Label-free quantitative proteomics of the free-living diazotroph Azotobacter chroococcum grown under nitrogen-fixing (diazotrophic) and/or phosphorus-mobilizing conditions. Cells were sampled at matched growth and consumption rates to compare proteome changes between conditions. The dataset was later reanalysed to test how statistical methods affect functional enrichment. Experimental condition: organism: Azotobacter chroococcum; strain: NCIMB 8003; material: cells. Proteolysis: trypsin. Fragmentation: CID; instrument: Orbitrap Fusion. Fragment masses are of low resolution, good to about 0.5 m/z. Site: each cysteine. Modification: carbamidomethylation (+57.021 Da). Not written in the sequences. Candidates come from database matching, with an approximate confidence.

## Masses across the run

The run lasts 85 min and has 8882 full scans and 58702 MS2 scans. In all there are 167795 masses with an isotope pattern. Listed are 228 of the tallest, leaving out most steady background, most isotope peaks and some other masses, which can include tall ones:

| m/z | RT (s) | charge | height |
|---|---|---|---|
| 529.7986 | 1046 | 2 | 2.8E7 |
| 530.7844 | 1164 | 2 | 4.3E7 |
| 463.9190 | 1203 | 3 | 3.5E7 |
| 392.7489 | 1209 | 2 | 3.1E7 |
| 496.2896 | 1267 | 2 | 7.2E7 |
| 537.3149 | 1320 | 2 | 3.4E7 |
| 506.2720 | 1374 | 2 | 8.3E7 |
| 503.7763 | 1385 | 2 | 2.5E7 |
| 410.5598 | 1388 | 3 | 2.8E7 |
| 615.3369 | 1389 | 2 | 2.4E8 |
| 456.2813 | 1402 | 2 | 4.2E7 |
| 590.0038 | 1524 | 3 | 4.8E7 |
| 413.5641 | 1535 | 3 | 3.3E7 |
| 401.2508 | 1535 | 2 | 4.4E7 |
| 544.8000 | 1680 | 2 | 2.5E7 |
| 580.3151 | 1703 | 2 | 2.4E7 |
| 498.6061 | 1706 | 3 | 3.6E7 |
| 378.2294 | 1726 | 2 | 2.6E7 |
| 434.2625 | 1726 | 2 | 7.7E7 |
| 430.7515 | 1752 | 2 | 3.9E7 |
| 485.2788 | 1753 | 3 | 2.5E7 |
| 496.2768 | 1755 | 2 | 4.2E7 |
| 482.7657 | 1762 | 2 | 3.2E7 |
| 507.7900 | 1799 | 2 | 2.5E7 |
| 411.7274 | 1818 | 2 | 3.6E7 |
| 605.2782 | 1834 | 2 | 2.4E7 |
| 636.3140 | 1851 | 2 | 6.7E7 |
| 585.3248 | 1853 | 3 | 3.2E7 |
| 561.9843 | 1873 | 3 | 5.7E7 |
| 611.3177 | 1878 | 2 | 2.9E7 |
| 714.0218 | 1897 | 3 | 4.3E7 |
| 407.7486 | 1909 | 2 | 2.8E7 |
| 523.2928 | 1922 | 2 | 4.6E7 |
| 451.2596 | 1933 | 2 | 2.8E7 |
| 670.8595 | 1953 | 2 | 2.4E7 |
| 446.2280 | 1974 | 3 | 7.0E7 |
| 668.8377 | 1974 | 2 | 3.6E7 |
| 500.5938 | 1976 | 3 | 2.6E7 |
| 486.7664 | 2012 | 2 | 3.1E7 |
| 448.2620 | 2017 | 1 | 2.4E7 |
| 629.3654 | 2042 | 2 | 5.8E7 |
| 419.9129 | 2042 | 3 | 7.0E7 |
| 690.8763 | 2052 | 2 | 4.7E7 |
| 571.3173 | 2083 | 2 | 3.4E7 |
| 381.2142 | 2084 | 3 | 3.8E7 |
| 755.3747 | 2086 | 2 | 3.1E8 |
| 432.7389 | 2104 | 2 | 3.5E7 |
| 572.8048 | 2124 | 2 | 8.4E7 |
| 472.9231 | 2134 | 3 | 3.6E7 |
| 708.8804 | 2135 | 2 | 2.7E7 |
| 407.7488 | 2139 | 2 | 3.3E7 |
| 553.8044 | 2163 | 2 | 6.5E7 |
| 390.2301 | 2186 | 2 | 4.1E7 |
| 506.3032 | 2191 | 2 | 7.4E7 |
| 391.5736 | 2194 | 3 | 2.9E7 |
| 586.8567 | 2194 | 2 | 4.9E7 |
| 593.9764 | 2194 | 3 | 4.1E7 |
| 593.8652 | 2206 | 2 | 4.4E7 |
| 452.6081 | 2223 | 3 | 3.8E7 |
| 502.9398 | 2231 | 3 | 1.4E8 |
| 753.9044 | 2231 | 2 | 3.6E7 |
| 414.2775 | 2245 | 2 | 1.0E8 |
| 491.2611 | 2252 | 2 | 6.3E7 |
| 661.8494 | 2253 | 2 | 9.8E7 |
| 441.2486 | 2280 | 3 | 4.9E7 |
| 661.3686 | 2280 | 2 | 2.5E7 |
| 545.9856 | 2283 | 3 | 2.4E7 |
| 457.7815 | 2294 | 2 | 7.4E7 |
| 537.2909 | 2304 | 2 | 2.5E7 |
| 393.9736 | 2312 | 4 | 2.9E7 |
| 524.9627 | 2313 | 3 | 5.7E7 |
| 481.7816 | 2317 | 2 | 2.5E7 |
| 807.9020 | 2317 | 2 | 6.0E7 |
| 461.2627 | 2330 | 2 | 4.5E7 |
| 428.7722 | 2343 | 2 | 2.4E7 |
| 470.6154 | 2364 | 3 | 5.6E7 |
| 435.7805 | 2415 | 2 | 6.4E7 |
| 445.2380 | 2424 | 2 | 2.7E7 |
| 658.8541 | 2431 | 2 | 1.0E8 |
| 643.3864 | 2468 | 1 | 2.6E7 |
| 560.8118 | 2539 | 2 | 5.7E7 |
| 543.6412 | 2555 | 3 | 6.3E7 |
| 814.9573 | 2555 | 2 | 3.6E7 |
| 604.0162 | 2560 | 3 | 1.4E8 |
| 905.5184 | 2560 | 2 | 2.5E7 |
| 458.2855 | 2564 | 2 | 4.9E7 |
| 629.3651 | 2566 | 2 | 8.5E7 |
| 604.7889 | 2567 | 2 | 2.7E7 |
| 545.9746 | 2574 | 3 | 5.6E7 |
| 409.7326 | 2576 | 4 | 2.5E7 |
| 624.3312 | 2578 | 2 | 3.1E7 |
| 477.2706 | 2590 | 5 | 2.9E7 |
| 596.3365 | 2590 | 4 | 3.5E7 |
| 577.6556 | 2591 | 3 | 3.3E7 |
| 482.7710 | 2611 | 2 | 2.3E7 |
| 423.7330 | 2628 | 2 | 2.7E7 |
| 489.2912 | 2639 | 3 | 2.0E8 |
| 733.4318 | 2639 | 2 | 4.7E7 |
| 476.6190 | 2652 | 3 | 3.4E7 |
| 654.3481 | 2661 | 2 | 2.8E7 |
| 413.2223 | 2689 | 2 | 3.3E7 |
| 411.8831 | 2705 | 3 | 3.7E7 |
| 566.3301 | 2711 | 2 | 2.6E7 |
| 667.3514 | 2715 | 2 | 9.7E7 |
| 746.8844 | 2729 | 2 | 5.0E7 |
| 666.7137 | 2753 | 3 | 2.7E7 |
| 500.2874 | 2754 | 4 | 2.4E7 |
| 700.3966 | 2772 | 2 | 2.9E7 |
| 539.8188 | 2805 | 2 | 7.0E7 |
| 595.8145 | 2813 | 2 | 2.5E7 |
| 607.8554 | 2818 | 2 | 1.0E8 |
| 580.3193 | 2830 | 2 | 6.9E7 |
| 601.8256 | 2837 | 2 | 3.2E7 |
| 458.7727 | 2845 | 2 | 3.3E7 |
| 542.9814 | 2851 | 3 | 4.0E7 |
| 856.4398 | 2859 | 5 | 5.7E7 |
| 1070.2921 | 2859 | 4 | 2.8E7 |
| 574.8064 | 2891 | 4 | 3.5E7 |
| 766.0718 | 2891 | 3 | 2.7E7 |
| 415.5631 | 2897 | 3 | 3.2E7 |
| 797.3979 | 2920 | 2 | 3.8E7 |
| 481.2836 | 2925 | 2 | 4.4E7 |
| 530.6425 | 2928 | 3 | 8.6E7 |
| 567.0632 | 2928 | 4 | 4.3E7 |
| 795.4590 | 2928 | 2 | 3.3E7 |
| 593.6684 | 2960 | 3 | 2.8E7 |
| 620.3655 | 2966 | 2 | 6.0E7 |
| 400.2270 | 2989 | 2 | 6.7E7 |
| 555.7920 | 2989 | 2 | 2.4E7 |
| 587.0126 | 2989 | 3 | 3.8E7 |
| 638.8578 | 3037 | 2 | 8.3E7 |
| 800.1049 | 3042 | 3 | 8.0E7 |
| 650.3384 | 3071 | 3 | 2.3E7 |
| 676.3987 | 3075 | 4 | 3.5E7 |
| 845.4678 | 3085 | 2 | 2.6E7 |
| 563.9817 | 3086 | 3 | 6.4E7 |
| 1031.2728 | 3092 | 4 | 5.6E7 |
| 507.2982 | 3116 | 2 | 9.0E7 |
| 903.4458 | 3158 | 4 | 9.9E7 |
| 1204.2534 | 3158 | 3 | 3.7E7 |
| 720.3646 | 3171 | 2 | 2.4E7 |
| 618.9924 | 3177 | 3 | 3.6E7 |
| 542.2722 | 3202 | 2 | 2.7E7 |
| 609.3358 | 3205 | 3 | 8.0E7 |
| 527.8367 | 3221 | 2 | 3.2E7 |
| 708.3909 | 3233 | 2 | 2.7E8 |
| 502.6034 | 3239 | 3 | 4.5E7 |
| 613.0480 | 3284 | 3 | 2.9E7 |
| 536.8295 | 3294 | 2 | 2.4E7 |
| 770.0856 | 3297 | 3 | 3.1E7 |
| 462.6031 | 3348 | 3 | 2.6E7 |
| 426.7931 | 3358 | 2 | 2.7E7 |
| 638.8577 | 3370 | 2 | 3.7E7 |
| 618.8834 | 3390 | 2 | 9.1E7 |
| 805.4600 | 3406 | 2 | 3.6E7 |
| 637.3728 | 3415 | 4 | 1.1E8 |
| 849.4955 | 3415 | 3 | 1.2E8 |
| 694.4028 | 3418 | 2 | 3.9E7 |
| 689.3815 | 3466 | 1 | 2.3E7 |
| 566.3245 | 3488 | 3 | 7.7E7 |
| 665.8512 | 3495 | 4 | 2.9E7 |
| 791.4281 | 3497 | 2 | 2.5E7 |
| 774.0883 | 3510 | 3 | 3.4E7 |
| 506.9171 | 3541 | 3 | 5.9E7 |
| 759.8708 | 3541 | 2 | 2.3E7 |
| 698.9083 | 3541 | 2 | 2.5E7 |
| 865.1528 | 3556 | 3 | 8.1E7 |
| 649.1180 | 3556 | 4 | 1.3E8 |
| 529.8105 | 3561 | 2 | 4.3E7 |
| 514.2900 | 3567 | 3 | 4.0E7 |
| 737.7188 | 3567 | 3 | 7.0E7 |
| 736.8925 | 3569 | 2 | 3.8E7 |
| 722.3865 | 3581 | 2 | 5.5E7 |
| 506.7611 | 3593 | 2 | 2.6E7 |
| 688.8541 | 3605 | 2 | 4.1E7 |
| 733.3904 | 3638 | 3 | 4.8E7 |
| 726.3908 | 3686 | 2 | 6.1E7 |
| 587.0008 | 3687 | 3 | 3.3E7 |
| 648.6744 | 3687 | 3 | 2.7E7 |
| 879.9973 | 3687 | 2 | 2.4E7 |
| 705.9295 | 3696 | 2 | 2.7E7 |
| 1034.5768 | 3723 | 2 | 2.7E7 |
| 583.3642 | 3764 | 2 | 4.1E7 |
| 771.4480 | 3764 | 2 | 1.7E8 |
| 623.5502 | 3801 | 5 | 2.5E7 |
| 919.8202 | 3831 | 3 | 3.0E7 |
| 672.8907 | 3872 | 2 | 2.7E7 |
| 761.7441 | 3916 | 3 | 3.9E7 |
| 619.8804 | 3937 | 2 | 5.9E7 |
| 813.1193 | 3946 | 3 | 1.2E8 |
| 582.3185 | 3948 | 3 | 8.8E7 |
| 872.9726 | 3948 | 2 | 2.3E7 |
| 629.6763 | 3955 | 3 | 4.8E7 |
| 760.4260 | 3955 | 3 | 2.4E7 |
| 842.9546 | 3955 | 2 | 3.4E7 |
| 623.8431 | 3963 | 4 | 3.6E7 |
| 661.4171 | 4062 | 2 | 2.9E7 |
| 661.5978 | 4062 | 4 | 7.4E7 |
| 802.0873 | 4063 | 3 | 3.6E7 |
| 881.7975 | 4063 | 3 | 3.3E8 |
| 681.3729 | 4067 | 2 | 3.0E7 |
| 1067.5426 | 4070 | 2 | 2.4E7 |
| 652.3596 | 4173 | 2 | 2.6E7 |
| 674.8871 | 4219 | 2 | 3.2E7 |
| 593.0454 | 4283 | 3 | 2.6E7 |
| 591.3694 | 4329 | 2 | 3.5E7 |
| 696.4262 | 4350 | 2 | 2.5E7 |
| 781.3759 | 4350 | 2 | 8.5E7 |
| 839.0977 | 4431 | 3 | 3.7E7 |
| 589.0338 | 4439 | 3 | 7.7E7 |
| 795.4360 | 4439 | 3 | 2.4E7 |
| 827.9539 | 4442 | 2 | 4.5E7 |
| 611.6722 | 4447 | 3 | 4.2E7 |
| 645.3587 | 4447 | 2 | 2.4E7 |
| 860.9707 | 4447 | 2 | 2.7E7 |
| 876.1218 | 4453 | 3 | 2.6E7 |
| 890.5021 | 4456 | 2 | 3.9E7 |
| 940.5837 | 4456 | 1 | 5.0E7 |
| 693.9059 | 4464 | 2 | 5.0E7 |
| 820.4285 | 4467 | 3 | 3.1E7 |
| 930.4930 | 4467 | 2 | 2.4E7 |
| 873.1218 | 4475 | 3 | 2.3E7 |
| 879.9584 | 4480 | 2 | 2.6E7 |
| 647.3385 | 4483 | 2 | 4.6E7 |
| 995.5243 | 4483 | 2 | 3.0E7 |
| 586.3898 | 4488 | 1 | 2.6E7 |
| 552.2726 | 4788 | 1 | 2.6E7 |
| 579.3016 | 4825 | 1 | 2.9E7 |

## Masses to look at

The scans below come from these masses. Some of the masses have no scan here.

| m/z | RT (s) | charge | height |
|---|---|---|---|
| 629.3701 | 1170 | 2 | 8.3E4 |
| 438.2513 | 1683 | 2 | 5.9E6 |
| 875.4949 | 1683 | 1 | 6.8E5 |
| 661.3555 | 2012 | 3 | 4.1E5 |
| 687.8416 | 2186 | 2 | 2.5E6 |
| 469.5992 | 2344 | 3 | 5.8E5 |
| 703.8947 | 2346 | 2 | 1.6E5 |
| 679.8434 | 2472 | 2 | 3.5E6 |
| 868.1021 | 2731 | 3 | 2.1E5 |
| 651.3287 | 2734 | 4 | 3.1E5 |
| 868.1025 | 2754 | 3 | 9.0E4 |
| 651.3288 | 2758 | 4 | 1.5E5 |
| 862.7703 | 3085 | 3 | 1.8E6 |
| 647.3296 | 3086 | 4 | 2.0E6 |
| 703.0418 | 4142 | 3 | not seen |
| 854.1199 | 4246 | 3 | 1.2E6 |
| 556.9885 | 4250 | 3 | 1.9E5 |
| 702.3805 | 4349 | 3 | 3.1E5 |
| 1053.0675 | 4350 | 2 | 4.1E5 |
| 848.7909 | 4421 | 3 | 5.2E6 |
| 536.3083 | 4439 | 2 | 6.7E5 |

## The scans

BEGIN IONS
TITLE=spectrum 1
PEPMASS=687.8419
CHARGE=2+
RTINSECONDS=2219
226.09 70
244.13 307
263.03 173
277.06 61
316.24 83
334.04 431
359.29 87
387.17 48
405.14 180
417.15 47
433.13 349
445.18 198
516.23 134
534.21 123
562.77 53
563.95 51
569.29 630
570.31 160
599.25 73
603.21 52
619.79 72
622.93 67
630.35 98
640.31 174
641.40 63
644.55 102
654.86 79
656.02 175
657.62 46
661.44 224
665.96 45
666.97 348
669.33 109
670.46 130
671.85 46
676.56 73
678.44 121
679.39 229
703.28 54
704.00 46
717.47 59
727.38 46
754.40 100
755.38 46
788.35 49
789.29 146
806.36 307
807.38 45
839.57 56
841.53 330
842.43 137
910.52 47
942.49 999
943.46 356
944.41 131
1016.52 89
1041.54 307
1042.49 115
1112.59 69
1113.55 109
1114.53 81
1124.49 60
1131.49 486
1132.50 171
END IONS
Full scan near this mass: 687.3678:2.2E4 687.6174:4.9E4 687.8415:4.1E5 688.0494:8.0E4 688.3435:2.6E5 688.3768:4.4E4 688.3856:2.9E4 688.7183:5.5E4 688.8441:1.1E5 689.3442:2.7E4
Peak labels: [(244.13, "y2+"), (359.29, "y3+"), (569.29, "y5+"), (640.31, "y6+"), (754.40, "y7+"), (841.53, "y8+"), (942.49, "y9+"), (1041.54, "y10+"), (1112.59, "y11+"), (263.03, "b2+"), (334.04, "b3+"), (433.13, "b4+"), (534.21, "b5+"), (806.36, "b8+"), (1016.52, "b10+"), (1131.49, "b11+"), (226.09, "y2-H2O+"), (516.23, "b5-H2O+"), (603.21, "b6-H2O+"), (788.35, "b8-H2O+"), (789.29, "b8-NH3+"), (1113.55, "b11-H2O+"), (405.14, "a4+"), (570.31, "y5+ M+1"), (641.40, "y6+ M+1"), (755.38, "y7+ M+1"), (807.38, "b8+ M+1"), (842.43, "y8+ M+1"), (943.46, "y9+ M+1"), (1042.49, "y10+ M+1"), (1114.53, "b11-H2O+ M+1"), (1132.50, "b11+ M+1")]
Best match: M[Oxidation]DAVTSNAPIDPK
Conf.: firm

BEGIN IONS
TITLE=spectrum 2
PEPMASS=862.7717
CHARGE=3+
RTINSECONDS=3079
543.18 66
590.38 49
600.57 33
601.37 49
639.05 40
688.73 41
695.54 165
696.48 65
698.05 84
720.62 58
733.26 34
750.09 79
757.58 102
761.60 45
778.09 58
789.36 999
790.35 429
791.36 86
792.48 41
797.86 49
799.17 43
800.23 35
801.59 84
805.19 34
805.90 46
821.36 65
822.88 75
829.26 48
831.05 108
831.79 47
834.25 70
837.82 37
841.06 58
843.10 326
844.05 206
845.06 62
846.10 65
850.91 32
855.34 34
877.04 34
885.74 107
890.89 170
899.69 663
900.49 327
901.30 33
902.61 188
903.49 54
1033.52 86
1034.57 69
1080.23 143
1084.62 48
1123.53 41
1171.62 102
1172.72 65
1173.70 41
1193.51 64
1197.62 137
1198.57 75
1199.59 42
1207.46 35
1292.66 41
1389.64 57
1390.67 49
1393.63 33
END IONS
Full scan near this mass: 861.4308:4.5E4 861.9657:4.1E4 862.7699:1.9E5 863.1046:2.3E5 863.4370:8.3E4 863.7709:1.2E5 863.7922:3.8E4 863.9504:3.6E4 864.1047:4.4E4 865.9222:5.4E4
Peak labels: [(789.36, "y7+"), (902.61, "y8+"), (1033.52, "y9+"), (1193.51, "y10+"), (1292.66, "y11+"), (1389.64, "y12+"), (695.54, "y12++"), (831.05, "y15++"), (855.34, "b7+"), (1084.62, "b10+"), (1197.62, "b11+"), (1393.63, "b13+"), (843.10, "b15++"), (899.69, "b16++"), (890.89, "b16-H2O++ or b16-NH3++"), (790.35, "y7+ M+1"), (903.49, "y8+ M+1"), (1034.57, "y9+ M+1"), (1198.57, "b11+ M+1"), (1390.67, "y12+ M+1")]
Best match: IKDYPTHAASLPVCMIPNCAATR
Conf.: good

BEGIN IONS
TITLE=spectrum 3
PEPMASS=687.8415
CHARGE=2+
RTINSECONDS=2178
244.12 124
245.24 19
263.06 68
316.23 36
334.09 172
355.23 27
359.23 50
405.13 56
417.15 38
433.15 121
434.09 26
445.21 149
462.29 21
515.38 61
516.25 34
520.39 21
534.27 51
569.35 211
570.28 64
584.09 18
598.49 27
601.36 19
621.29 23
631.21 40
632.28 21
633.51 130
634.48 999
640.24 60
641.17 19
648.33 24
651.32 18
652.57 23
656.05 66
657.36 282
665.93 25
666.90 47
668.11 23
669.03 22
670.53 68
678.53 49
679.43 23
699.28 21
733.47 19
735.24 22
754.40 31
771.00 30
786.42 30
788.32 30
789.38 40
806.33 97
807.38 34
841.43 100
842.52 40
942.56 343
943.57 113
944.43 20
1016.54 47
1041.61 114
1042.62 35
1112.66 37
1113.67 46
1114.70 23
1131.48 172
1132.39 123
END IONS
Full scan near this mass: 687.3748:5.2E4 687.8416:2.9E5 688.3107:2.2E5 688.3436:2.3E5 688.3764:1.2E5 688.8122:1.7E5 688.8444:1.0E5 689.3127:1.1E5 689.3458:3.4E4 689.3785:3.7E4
The same precursor as scan 1. The peaks in common include that scan's y2+, y3+, y5+, y7+, y8+, y9+, y10+ and y11+.
Peak labels: [(244.12, "y2+"), (359.23, "y3+"), (569.35, "y5+"), (754.40, "y7+"), (841.43, "y8+"), (942.56, "y9+"), (1041.61, "y10+"), (1112.66, "y11+"), (263.06, "b2+"), (334.09, "b3+"), (433.15, "b4+"), (534.27, "b5+"), (621.29, "b6+"), (735.24, "b7+"), (806.33, "b8+"), (1016.54, "b10+"), (1131.48, "b11+"), (316.23, "b3-H2O+"), (788.32, "b8-H2O+"), (789.38, "b8-NH3+"), (405.13, "a4+"), (434.09, "b4+ M+1"), (570.28, "y5+ M+1"), (807.38, "b8+ M+1"), (842.52, "y8+ M+1"), (943.57, "y9+ M+1"), (1042.62, "y10+ M+1"), (1132.39, "b11+ M+1")]
Best match: M[Oxidation]DAVTSNAPIDPK
Conf.: firm

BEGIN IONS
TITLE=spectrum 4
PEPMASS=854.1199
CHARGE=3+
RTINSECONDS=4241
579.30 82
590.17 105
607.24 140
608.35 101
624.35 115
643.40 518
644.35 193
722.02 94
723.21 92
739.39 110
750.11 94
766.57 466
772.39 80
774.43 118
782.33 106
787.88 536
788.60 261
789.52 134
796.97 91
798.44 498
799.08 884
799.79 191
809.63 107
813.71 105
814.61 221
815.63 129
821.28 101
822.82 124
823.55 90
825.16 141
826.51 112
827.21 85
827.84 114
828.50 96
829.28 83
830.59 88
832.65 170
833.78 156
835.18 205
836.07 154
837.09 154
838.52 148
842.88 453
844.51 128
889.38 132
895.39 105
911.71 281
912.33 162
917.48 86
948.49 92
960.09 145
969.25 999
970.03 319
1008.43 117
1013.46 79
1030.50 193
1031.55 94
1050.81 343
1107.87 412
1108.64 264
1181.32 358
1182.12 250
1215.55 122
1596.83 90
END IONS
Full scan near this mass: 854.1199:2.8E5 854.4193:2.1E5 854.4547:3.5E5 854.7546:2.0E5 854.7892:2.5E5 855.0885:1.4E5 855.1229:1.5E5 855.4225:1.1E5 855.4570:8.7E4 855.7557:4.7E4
Peak labels: [(814.61, "y8+"), (1215.55, "y11+"), (750.11, "y14++"), (798.44, "y15++"), (911.71, "y17++"), (969.25, "y18++"), (1050.81, "y19++"), (1107.87, "y20++"), (1181.32, "y21++"), (787.88, "y21+++"), (830.59, "y22+++"), (624.35, "b5+"), (739.39, "b6+"), (607.24, "b5-NH3+"), (948.49, "b8-NH3+"), (815.63, "y8+ M+1")]
Best match: AQM[Oxidation]NYDLIPAVIYTHPEIATVGK
Conf.: good

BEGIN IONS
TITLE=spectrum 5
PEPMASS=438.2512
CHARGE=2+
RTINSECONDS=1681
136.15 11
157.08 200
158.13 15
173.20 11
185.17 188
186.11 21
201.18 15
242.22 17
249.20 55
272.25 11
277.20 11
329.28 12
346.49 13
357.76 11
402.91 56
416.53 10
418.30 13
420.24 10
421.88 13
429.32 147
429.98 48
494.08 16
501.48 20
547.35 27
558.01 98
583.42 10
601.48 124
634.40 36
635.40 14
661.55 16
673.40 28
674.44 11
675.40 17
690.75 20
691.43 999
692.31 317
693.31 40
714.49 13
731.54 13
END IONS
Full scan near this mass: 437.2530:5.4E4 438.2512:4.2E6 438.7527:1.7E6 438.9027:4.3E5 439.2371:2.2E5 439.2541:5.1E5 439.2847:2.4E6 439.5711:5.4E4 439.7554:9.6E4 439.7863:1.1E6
Peak labels: [(547.35, "y5+"), (634.40, "y6+"), (691.43, "y7+"), (402.91, "y8++"), (185.17, "b2+"), (673.40, "y7-H2O+"), (157.08, "a2+"), (429.32, "p-H2O++"), (635.40, "y6+ M+1"), (692.31, "y7+ M+1")]
Best match: AIGSESLAK
Conf.: firm

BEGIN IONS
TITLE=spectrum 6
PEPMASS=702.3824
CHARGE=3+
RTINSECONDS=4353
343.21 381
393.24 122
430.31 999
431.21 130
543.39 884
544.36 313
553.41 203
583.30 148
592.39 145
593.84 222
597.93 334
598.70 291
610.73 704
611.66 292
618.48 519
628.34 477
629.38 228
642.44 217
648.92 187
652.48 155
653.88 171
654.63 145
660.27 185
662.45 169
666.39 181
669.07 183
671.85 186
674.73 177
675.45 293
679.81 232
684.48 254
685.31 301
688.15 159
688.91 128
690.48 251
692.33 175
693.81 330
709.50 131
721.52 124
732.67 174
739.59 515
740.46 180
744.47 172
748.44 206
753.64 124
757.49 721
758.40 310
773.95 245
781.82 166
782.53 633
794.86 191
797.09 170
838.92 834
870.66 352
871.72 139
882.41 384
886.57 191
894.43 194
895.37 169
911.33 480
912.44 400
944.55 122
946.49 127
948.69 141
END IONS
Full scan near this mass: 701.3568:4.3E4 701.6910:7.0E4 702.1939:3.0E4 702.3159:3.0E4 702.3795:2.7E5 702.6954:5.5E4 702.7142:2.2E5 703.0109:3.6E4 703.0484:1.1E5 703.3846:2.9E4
Peak labels: [(343.21, "y3+"), (430.31, "y4+"), (543.39, "y5+"), (642.44, "y6+"), (757.49, "y7+"), (870.66, "y8+"), (597.93, "y11++"), (662.45, "y12++"), (739.59, "y14++"), (628.34, "b6+"), (618.48, "b12++"), (732.67, "b14++"), (838.92, "b16++"), (882.41, "b17++"), (894.43, "b9-NH3+"), (431.21, "y4+ M+1"), (544.36, "y5+ M+1"), (629.38, "b6+ M+1"), (758.40, "y7+ M+1"), (871.72, "y8+ M+1")]
Best match: TNIGQNPGEPNLLDVISPAR
Conf.: firm

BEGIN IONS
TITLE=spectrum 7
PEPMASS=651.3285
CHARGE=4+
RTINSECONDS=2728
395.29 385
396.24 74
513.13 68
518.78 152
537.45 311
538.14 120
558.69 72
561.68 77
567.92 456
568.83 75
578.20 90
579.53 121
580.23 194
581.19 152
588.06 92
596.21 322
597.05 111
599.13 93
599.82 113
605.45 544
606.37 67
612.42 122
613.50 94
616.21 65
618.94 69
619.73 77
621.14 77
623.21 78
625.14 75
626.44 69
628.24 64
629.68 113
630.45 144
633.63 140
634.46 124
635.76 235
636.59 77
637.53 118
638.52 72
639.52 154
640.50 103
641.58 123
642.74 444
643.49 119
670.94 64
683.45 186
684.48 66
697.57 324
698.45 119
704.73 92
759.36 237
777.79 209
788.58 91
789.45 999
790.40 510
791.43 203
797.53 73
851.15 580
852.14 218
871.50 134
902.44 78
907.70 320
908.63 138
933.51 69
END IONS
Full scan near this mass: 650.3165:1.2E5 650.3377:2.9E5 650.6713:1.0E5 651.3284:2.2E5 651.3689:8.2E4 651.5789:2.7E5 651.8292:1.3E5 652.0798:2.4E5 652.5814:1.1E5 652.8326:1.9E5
Against scan 2, this peptide measures about 15.99 Da heavier. Recurring here: that scan's y7+ and y8+. Moved by the same mass, divided by the ion's charge: that scan's b15++ to 851.15, b16++ to 907.70.
Peak labels: [(578.20, "y5+"), (789.45, "y7+"), (395.29, "y7++"), (902.44, "y8+"), (697.57, "b13++"), (777.79, "b14++"), (851.15, "b15++"), (567.92, "b15+++"), (907.70, "b16++"), (605.45, "b16+++ or y10++"), (790.40, "y7+ M+1")]
Best match: IKDYPTHAASLPVCM[Oxidation]IPNCAATR
Conf.: good

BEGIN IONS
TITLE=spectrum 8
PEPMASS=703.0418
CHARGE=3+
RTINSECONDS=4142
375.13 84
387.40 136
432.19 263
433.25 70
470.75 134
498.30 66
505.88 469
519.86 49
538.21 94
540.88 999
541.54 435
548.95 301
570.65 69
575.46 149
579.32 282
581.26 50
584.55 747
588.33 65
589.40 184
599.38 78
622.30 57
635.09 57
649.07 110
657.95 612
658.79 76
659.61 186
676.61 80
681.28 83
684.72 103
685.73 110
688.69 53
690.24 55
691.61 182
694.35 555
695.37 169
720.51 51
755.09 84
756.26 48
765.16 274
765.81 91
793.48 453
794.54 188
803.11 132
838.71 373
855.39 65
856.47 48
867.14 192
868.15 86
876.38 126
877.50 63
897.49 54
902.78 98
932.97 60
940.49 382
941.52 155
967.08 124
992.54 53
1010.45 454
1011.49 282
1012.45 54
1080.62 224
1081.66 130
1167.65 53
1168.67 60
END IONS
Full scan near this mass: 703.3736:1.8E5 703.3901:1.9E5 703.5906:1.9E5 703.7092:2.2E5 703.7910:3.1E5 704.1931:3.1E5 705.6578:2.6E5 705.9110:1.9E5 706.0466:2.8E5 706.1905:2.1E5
Peak labels: [(375.13, "y3+"), (432.19, "y4+"), (579.32, "y5+"), (694.35, "y6+"), (793.48, "y7+"), (940.49, "y8+"), (470.75, "y8++"), (541.54, "y10++"), (755.09, "y14++"), (599.38, "b5+"), (548.95, "b10++"), (1167.65, "b11+"), (584.55, "b11++"), (657.95, "b12++"), (765.16, "b14++"), (838.71, "b15++"), (867.14, "b16++"), (902.78, "b17++"), (967.08, "b18++"), (575.46, "b11-H2O++"), (649.07, "b12-H2O++"), (433.25, "y4+ M+1"), (695.37, "y6+ M+1"), (794.54, "y7+ M+1"), (941.52, "y8+ M+1")]
Best match: ITRVEPSLEAAFVDFGAER
Conf.: firm

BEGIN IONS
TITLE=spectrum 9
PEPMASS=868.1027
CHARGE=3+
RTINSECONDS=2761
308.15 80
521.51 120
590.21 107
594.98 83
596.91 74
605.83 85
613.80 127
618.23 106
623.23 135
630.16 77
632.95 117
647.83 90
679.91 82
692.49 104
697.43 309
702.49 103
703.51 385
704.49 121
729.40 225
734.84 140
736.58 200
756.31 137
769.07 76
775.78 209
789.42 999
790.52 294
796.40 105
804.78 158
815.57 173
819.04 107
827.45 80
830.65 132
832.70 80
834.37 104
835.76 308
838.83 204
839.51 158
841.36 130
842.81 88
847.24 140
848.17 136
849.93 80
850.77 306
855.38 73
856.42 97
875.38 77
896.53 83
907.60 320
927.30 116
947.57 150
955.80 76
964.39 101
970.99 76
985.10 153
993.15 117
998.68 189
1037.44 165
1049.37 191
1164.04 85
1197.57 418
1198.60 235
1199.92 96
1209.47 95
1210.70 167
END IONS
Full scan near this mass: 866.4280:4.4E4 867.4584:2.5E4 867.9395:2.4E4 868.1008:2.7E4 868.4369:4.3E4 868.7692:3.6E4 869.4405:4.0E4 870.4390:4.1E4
The same neutral mass as scan 7, in a different charge state. Shared peaks include scan 7's b13++, b15++, b16++ and y7+.
Peak labels: [(789.42, "y7+"), (1049.37, "y9+"), (1209.47, "y10+"), (703.51, "y12++"), (838.83, "y15++"), (855.38, "b7+"), (1197.57, "b11+"), (647.83, "b12++"), (697.43, "b13++"), (850.77, "b15++"), (907.60, "b16++"), (955.80, "b17++"), (1164.04, "b21++"), (827.45, "a7+"), (830.65, "y22+++ or y15-NH3++"), (790.52, "y7+ M+1"), (1198.60, "b11+ M+1")]
Best match: IKDYPTHAASLPVCM[Oxidation]IPNCAATR
Conf.: firm

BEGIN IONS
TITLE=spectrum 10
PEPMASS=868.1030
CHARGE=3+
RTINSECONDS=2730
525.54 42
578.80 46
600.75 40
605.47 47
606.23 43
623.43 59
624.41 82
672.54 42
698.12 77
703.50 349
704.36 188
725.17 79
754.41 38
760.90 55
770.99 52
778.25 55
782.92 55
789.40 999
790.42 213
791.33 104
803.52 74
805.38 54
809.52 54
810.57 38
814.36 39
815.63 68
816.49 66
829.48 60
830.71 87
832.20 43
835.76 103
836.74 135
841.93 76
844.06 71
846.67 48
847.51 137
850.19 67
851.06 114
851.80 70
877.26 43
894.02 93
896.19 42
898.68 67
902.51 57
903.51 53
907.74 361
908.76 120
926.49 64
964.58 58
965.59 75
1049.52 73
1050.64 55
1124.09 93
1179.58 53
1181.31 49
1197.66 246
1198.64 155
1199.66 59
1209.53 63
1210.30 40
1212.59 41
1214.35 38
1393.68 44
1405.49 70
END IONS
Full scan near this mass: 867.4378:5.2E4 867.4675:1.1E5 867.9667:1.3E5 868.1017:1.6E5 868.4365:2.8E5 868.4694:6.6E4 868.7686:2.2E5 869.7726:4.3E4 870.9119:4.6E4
The same precursor as scan 9. Recurring here: that scan's b11+, b15++, b16++, y7+, y9+, y10+ and y12++.
Peak labels: [(789.40, "y7+"), (902.51, "y8+"), (1049.52, "y9+"), (1209.53, "y10+"), (703.50, "y12++"), (803.52, "y14++"), (1181.31, "y21++"), (926.49, "b8+"), (1197.66, "b11+"), (1393.68, "b13+"), (851.06, "b15++"), (907.74, "b16++"), (830.71, "y22+++ or y15-NH3++"), (790.42, "y7+ M+1"), (1050.64, "y9+ M+1"), (1198.64, "b11+ M+1")]
Best match: IKDYPTHAASLPVCM[Oxidation]IPNCAATR
Conf.: good

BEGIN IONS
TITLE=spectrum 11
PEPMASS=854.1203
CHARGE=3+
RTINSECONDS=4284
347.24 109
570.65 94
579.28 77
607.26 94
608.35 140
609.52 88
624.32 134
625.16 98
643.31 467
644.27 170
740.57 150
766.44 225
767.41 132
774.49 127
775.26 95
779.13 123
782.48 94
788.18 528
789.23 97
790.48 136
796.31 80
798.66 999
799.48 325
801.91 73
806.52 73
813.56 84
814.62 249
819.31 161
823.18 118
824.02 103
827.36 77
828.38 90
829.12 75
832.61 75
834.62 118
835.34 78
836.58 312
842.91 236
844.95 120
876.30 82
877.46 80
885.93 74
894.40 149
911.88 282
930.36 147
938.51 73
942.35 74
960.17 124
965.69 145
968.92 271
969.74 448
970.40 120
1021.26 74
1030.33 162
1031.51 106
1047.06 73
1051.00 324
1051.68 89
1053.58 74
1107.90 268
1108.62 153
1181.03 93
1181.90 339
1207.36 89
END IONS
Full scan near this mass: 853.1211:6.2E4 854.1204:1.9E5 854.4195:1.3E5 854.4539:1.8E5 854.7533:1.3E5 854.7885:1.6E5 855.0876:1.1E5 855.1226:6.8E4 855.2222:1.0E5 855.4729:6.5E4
Same precursor as scan 4. The peaks in common include scan 4's b5+, y8+, y15++, y17++, y19++, y20++ and y21+++.
Peak labels: [(814.62, "y8+"), (798.66, "y15++"), (911.88, "y17++"), (1051.00, "y19++"), (1107.90, "y20++"), (788.18, "y21+++"), (347.24, "b3+"), (624.32, "b5+"), (965.69, "b8+"), (607.26, "b5-NH3+"), (835.34, "b7-NH3+"), (570.65, "y16+++ or y6-H2O+")]
Best match: AQM[Oxidation]NYDLIPAVIYTHPEIATVGK
Conf.: good

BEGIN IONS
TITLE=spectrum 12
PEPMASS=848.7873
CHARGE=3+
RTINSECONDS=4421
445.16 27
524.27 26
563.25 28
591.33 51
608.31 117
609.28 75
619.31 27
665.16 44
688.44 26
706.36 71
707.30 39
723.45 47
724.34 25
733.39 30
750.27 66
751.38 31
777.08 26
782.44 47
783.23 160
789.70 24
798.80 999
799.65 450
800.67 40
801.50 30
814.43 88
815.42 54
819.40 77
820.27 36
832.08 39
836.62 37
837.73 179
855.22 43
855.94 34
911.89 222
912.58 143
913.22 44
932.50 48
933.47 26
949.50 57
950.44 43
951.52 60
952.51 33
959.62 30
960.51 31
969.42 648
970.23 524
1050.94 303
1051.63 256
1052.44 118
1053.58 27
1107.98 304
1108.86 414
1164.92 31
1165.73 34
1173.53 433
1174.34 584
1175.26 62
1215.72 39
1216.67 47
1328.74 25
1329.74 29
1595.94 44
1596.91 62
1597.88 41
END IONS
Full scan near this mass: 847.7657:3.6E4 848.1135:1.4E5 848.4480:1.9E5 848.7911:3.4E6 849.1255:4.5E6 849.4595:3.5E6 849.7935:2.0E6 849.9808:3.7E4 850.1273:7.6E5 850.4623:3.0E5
Compared with scan 4, the neutral mass is about 16.00 Da lighter. Shared peaks include scan 4's y8+, y11+, y15++, y17++, y18++, y19++ and y20++. Shifted by that mass, divided by the ion's charge: that scan's b6+ to 723.45, y21++ to 1173.53.
Peak labels: [(814.43, "y8+"), (951.52, "y9+"), (1215.72, "y11+"), (1328.74, "y12+"), (1595.94, "y15+"), (798.80, "y15++"), (855.22, "y16++"), (911.89, "y17++"), (969.42, "y18++"), (1050.94, "y19++"), (1107.98, "y20++"), (1173.53, "y21++"), (445.16, "b4+"), (723.45, "b6+"), (949.50, "b8+"), (1216.67, "b11+"), (1329.74, "b12+"), (932.50, "b8-NH3+"), (608.31, "b5+ or y11++"), (724.34, "b6+ M+1"), (815.42, "y8+ M+1"), (950.44, "b8+ M+1"), (952.51, "y9+ M+1")]
Best match: AQMNYDLIPAVIYTHPEIATVGK
Conf.: firm

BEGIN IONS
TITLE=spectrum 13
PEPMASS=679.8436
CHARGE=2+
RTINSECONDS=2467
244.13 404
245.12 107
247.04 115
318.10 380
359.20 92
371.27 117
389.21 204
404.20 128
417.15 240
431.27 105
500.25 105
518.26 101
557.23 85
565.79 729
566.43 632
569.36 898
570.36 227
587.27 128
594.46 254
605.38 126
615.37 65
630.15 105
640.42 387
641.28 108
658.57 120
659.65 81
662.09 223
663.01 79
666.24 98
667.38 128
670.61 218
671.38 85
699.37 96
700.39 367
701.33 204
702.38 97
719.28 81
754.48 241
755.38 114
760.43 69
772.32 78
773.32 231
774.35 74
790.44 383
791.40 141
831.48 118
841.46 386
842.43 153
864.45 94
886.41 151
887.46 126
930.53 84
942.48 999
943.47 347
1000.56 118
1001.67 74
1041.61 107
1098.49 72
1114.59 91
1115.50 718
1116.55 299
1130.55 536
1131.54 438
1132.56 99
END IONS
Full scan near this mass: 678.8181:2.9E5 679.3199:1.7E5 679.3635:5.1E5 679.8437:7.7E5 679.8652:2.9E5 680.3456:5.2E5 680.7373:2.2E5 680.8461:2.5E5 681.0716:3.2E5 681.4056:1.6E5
Against scan 3, the neutral mass is about 16.00 Da lighter. The peaks in common include scan 3's y2+, y3+, y5+, y7+, y8+, y9+ and y10+. Shifted by that mass: scan 3's b2+ to 247.04, b3+ to 318.10, b4+ to 417.15, b5+ to 518.26, b7+ to 719.28.
Peak labels: [(244.13, "y2+"), (359.20, "y3+"), (569.36, "y5+"), (640.42, "y6+"), (754.48, "y7+"), (841.46, "y8+"), (942.48, "y9+"), (1041.61, "y10+"), (247.04, "b2+"), (318.10, "b3+"), (417.15, "b4+"), (518.26, "b5+"), (719.28, "b7+"), (790.44, "b8+"), (1000.56, "b10+"), (1115.50, "b11+"), (500.25, "b5-H2O+"), (587.27, "b6-H2O+"), (772.32, "b8-H2O+"), (773.32, "b8-NH3+"), (1098.49, "b11-NH3+"), (389.21, "a4+"), (605.38, "b6+ or y12-H2O++"), (570.36, "y5+ M+1"), (641.28, "y6+ M+1"), (755.38, "y7+ M+1"), (774.35, "b8-NH3+ M+1"), (791.40, "b8+ M+1"), (842.43, "y8+ M+1"), (943.47, "y9+ M+1"), (1001.67, "b10+ M+1"), (1116.55, "b11+ M+1")]
Best match: MDAVTSNAPIDPK
Conf.: firm

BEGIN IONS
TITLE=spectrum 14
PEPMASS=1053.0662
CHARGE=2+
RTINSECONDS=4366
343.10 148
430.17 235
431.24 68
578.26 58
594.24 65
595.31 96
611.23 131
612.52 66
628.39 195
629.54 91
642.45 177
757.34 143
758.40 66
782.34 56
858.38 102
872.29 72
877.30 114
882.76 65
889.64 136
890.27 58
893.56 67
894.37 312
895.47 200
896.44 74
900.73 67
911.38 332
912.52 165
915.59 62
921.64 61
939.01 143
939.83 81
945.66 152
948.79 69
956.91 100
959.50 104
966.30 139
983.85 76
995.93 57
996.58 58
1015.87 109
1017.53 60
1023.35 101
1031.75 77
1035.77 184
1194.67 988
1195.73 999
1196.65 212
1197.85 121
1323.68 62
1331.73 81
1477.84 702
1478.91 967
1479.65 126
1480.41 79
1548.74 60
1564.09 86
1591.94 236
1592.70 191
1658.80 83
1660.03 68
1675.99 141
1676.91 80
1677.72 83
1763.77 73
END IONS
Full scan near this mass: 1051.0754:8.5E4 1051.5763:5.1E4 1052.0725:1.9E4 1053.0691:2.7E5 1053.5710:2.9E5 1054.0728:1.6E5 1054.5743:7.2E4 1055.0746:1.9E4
The same neutral mass as scan 6, at another charge and at about the same time. The peaks in common include scan 6's b6+, y3+, y4+, y6+ and y7+.
Peak labels: [(343.10, "y3+"), (430.17, "y4+"), (642.45, "y6+"), (757.34, "y7+"), (983.85, "y9+"), (1194.67, "y11+"), (1323.68, "y12+"), (1477.84, "y14+"), (1591.94, "y15+"), (945.66, "y18++"), (628.39, "b6+"), (782.34, "b8+"), (911.38, "b9+"), (1675.99, "b16+"), (611.23, "b6-NH3+"), (893.56, "b9-H2O+"), (894.37, "b9-NH3+"), (1331.73, "b13-NH3+"), (1658.80, "b16-NH3+"), (431.24, "y4+ M+1"), (629.54, "b6+ M+1"), (758.40, "y7+ M+1"), (895.47, "b9-NH3+ M+1"), (912.52, "b9+ M+1"), (1676.91, "b16+ M+1")]
Best match: TNIGQNPGEPNLLDVISPAR
Conf.: firm

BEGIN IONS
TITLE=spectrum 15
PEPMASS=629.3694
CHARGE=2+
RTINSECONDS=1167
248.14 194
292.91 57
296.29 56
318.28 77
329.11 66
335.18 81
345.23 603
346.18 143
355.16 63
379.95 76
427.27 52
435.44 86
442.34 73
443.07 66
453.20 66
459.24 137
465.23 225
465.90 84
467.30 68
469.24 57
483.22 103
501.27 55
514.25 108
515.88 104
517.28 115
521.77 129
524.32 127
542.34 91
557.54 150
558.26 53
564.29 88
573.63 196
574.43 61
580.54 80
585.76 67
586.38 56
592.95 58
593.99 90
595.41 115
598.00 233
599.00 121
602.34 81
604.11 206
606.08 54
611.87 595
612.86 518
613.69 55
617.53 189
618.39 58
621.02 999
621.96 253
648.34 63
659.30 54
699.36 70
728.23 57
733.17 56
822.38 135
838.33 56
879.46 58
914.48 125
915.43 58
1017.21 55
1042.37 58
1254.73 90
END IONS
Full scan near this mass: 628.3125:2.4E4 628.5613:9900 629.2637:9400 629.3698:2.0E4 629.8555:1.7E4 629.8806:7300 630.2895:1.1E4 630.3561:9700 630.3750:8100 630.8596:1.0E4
Peak labels: no assignments
Best match: no peptide assigned

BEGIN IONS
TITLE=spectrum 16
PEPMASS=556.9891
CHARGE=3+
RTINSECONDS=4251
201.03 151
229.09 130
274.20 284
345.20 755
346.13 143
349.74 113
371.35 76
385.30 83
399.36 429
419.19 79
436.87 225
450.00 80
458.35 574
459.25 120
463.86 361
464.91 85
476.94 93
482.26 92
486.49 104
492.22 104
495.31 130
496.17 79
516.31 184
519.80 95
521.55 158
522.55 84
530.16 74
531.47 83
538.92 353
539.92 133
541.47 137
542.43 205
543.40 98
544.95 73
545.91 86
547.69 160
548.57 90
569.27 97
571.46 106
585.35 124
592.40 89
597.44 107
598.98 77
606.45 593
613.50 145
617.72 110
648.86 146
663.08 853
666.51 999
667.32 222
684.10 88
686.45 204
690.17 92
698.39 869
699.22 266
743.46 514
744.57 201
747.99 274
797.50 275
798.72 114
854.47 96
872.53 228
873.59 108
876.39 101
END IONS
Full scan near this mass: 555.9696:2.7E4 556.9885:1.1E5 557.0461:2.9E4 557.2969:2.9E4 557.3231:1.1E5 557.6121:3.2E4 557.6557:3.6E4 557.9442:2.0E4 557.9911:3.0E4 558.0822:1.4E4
Peak labels: [(274.20, "y2+"), (345.20, "y3+"), (458.35, "y4+"), (571.46, "y5+"), (686.45, "y6+"), (743.46, "y7+"), (872.53, "y8+"), (436.87, "y8++"), (486.49, "y9++"), (585.35, "b5+"), (349.74, "b6++"), (797.50, "b7+"), (399.36, "b7++"), (463.86, "b8++"), (492.22, "b9++"), (606.45, "b11++"), (663.08, "b12++"), (747.99, "b14++"), (597.44, "b11-H2O++"), (698.39, "b6+ or b13++"), (459.25, "y4+ M+1"), (744.57, "y7+ M+1"), (873.59, "y8+ M+1")]
Best match: DRELALVEGDLLAVR
Conf.: firm

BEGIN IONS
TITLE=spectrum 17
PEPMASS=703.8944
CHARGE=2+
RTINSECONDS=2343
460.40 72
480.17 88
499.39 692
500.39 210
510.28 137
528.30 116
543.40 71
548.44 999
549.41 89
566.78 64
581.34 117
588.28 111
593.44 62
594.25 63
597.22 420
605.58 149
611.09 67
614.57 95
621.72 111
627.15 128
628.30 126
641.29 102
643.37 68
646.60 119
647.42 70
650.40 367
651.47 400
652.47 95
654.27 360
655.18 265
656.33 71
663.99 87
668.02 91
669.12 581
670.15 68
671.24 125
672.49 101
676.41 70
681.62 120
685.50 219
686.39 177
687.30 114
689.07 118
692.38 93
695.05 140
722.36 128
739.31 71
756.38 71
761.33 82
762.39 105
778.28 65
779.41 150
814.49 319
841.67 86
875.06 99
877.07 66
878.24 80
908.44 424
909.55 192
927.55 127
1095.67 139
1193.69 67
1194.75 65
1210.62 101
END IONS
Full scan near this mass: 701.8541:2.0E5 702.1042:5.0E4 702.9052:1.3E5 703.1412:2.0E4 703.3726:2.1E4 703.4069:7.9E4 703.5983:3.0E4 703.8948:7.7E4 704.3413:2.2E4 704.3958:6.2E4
Peak labels: [(499.39, "y4+"), (685.50, "y6+"), (814.49, "y7+"), (927.55, "y8+"), (1095.67, "y10+"), (548.44, "y10++"), (1210.62, "y11+"), (654.27, "y12++"), (480.17, "b5+"), (593.44, "b6+"), (722.36, "b7+"), (908.44, "b9+"), (1193.69, "y11-NH3+"), (695.05, "p-H2O++"), (500.39, "y4+ M+1")]
Best match: VPDPALEADPVKR
Conf.: firm

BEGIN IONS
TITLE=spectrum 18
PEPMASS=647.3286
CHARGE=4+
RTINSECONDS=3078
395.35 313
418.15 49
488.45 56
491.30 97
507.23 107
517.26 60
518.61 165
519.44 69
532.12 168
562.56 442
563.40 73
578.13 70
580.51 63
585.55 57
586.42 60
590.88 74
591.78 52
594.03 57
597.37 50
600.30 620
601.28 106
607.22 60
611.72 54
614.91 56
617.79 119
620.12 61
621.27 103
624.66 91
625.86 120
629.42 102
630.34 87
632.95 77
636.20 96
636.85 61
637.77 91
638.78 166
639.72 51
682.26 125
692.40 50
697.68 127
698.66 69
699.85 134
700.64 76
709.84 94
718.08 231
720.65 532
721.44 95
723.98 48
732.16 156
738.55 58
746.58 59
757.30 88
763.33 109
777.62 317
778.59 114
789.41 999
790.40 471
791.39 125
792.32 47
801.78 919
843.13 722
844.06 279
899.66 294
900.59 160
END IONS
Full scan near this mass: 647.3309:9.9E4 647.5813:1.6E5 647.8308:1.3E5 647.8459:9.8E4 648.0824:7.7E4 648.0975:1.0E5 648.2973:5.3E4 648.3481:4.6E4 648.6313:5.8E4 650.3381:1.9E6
Same neutral mass as scan 2, in a different charge state and at about the same time. Shared peaks include scan 2's b15++, b16++ and y7+.
Peak labels: [(418.15, "y4+"), (692.40, "y6+"), (789.41, "y7+"), (395.35, "y7++"), (697.68, "b13++"), (777.62, "b14++"), (843.13, "b15++"), (562.56, "b15+++"), (899.66, "b16++"), (600.30, "b16+++ or b5-NH3+"), (790.40, "y7+ M+1")]
Best match: IKDYPTHAASLPVCMIPNCAATR
Conf.: good

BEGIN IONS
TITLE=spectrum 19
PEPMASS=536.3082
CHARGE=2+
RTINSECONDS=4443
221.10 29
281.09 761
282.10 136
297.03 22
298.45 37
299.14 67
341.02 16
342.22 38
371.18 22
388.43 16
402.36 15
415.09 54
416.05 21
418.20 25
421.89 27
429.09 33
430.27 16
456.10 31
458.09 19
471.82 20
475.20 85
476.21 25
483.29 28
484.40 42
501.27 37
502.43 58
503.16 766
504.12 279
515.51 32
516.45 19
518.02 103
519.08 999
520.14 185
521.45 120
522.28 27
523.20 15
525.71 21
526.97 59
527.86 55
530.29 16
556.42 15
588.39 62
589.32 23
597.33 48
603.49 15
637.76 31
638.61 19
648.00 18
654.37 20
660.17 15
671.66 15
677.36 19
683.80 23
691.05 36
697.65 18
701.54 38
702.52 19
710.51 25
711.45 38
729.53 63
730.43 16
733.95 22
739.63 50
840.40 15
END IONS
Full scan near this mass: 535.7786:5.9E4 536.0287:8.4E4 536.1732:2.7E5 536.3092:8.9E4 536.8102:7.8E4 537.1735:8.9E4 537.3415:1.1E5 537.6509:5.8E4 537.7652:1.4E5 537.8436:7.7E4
Peak labels: [(418.20, "y3+"), (475.20, "y4+"), (588.39, "y5+"), (701.54, "y6+"), (371.18, "b4+"), (484.40, "b5+"), (597.33, "b6+"), (654.37, "b7+"), (476.21, "y4+ M+1"), (589.32, "y5+ M+1"), (702.52, "y6+ M+1")]
Best match: DAALLLGWGR
Conf.: good

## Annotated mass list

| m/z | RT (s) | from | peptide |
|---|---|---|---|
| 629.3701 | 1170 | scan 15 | not assigned |
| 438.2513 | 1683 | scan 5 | AIGSESLAK |
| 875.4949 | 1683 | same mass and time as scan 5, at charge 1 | AIGSESLAK |
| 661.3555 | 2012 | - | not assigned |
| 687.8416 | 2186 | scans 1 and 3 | M[Oxidation]DAVTSNAPIDPK |
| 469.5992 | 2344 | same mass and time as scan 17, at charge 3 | VPDPALEADPVKR |
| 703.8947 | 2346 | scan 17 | VPDPALEADPVKR |
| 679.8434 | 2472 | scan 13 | MDAVTSNAPIDPK |
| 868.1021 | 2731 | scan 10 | IKDYPTHAASLPVCM[Oxidation]IPNCAATR |
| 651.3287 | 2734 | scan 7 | IKDYPTHAASLPVCM[Oxidation]IPNCAATR |
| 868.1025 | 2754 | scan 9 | IKDYPTHAASLPVCM[Oxidation]IPNCAATR |
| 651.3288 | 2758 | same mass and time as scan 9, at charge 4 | IKDYPTHAASLPVCM[Oxidation]IPNCAATR |
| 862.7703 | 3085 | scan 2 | IKDYPTHAASLPVCMIPNCAATR |
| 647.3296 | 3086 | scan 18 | IKDYPTHAASLPVCMIPNCAATR |
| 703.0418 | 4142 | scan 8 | ITRVEPSLEAAFVDFGAER |
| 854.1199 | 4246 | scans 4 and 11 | AQM[Oxidation]NYDLIPAVIYTHPEIATVGK |
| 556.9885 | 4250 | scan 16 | DRELALVEGDLLAVR |
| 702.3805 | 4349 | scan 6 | TNIGQNPGEPNLLDVISPAR |
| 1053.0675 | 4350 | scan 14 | TNIGQNPGEPNLLDVISPAR |
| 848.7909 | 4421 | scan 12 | AQMNYDLIPAVIYTHPEIATVGK |
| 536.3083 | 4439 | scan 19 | DAALLLGWGR |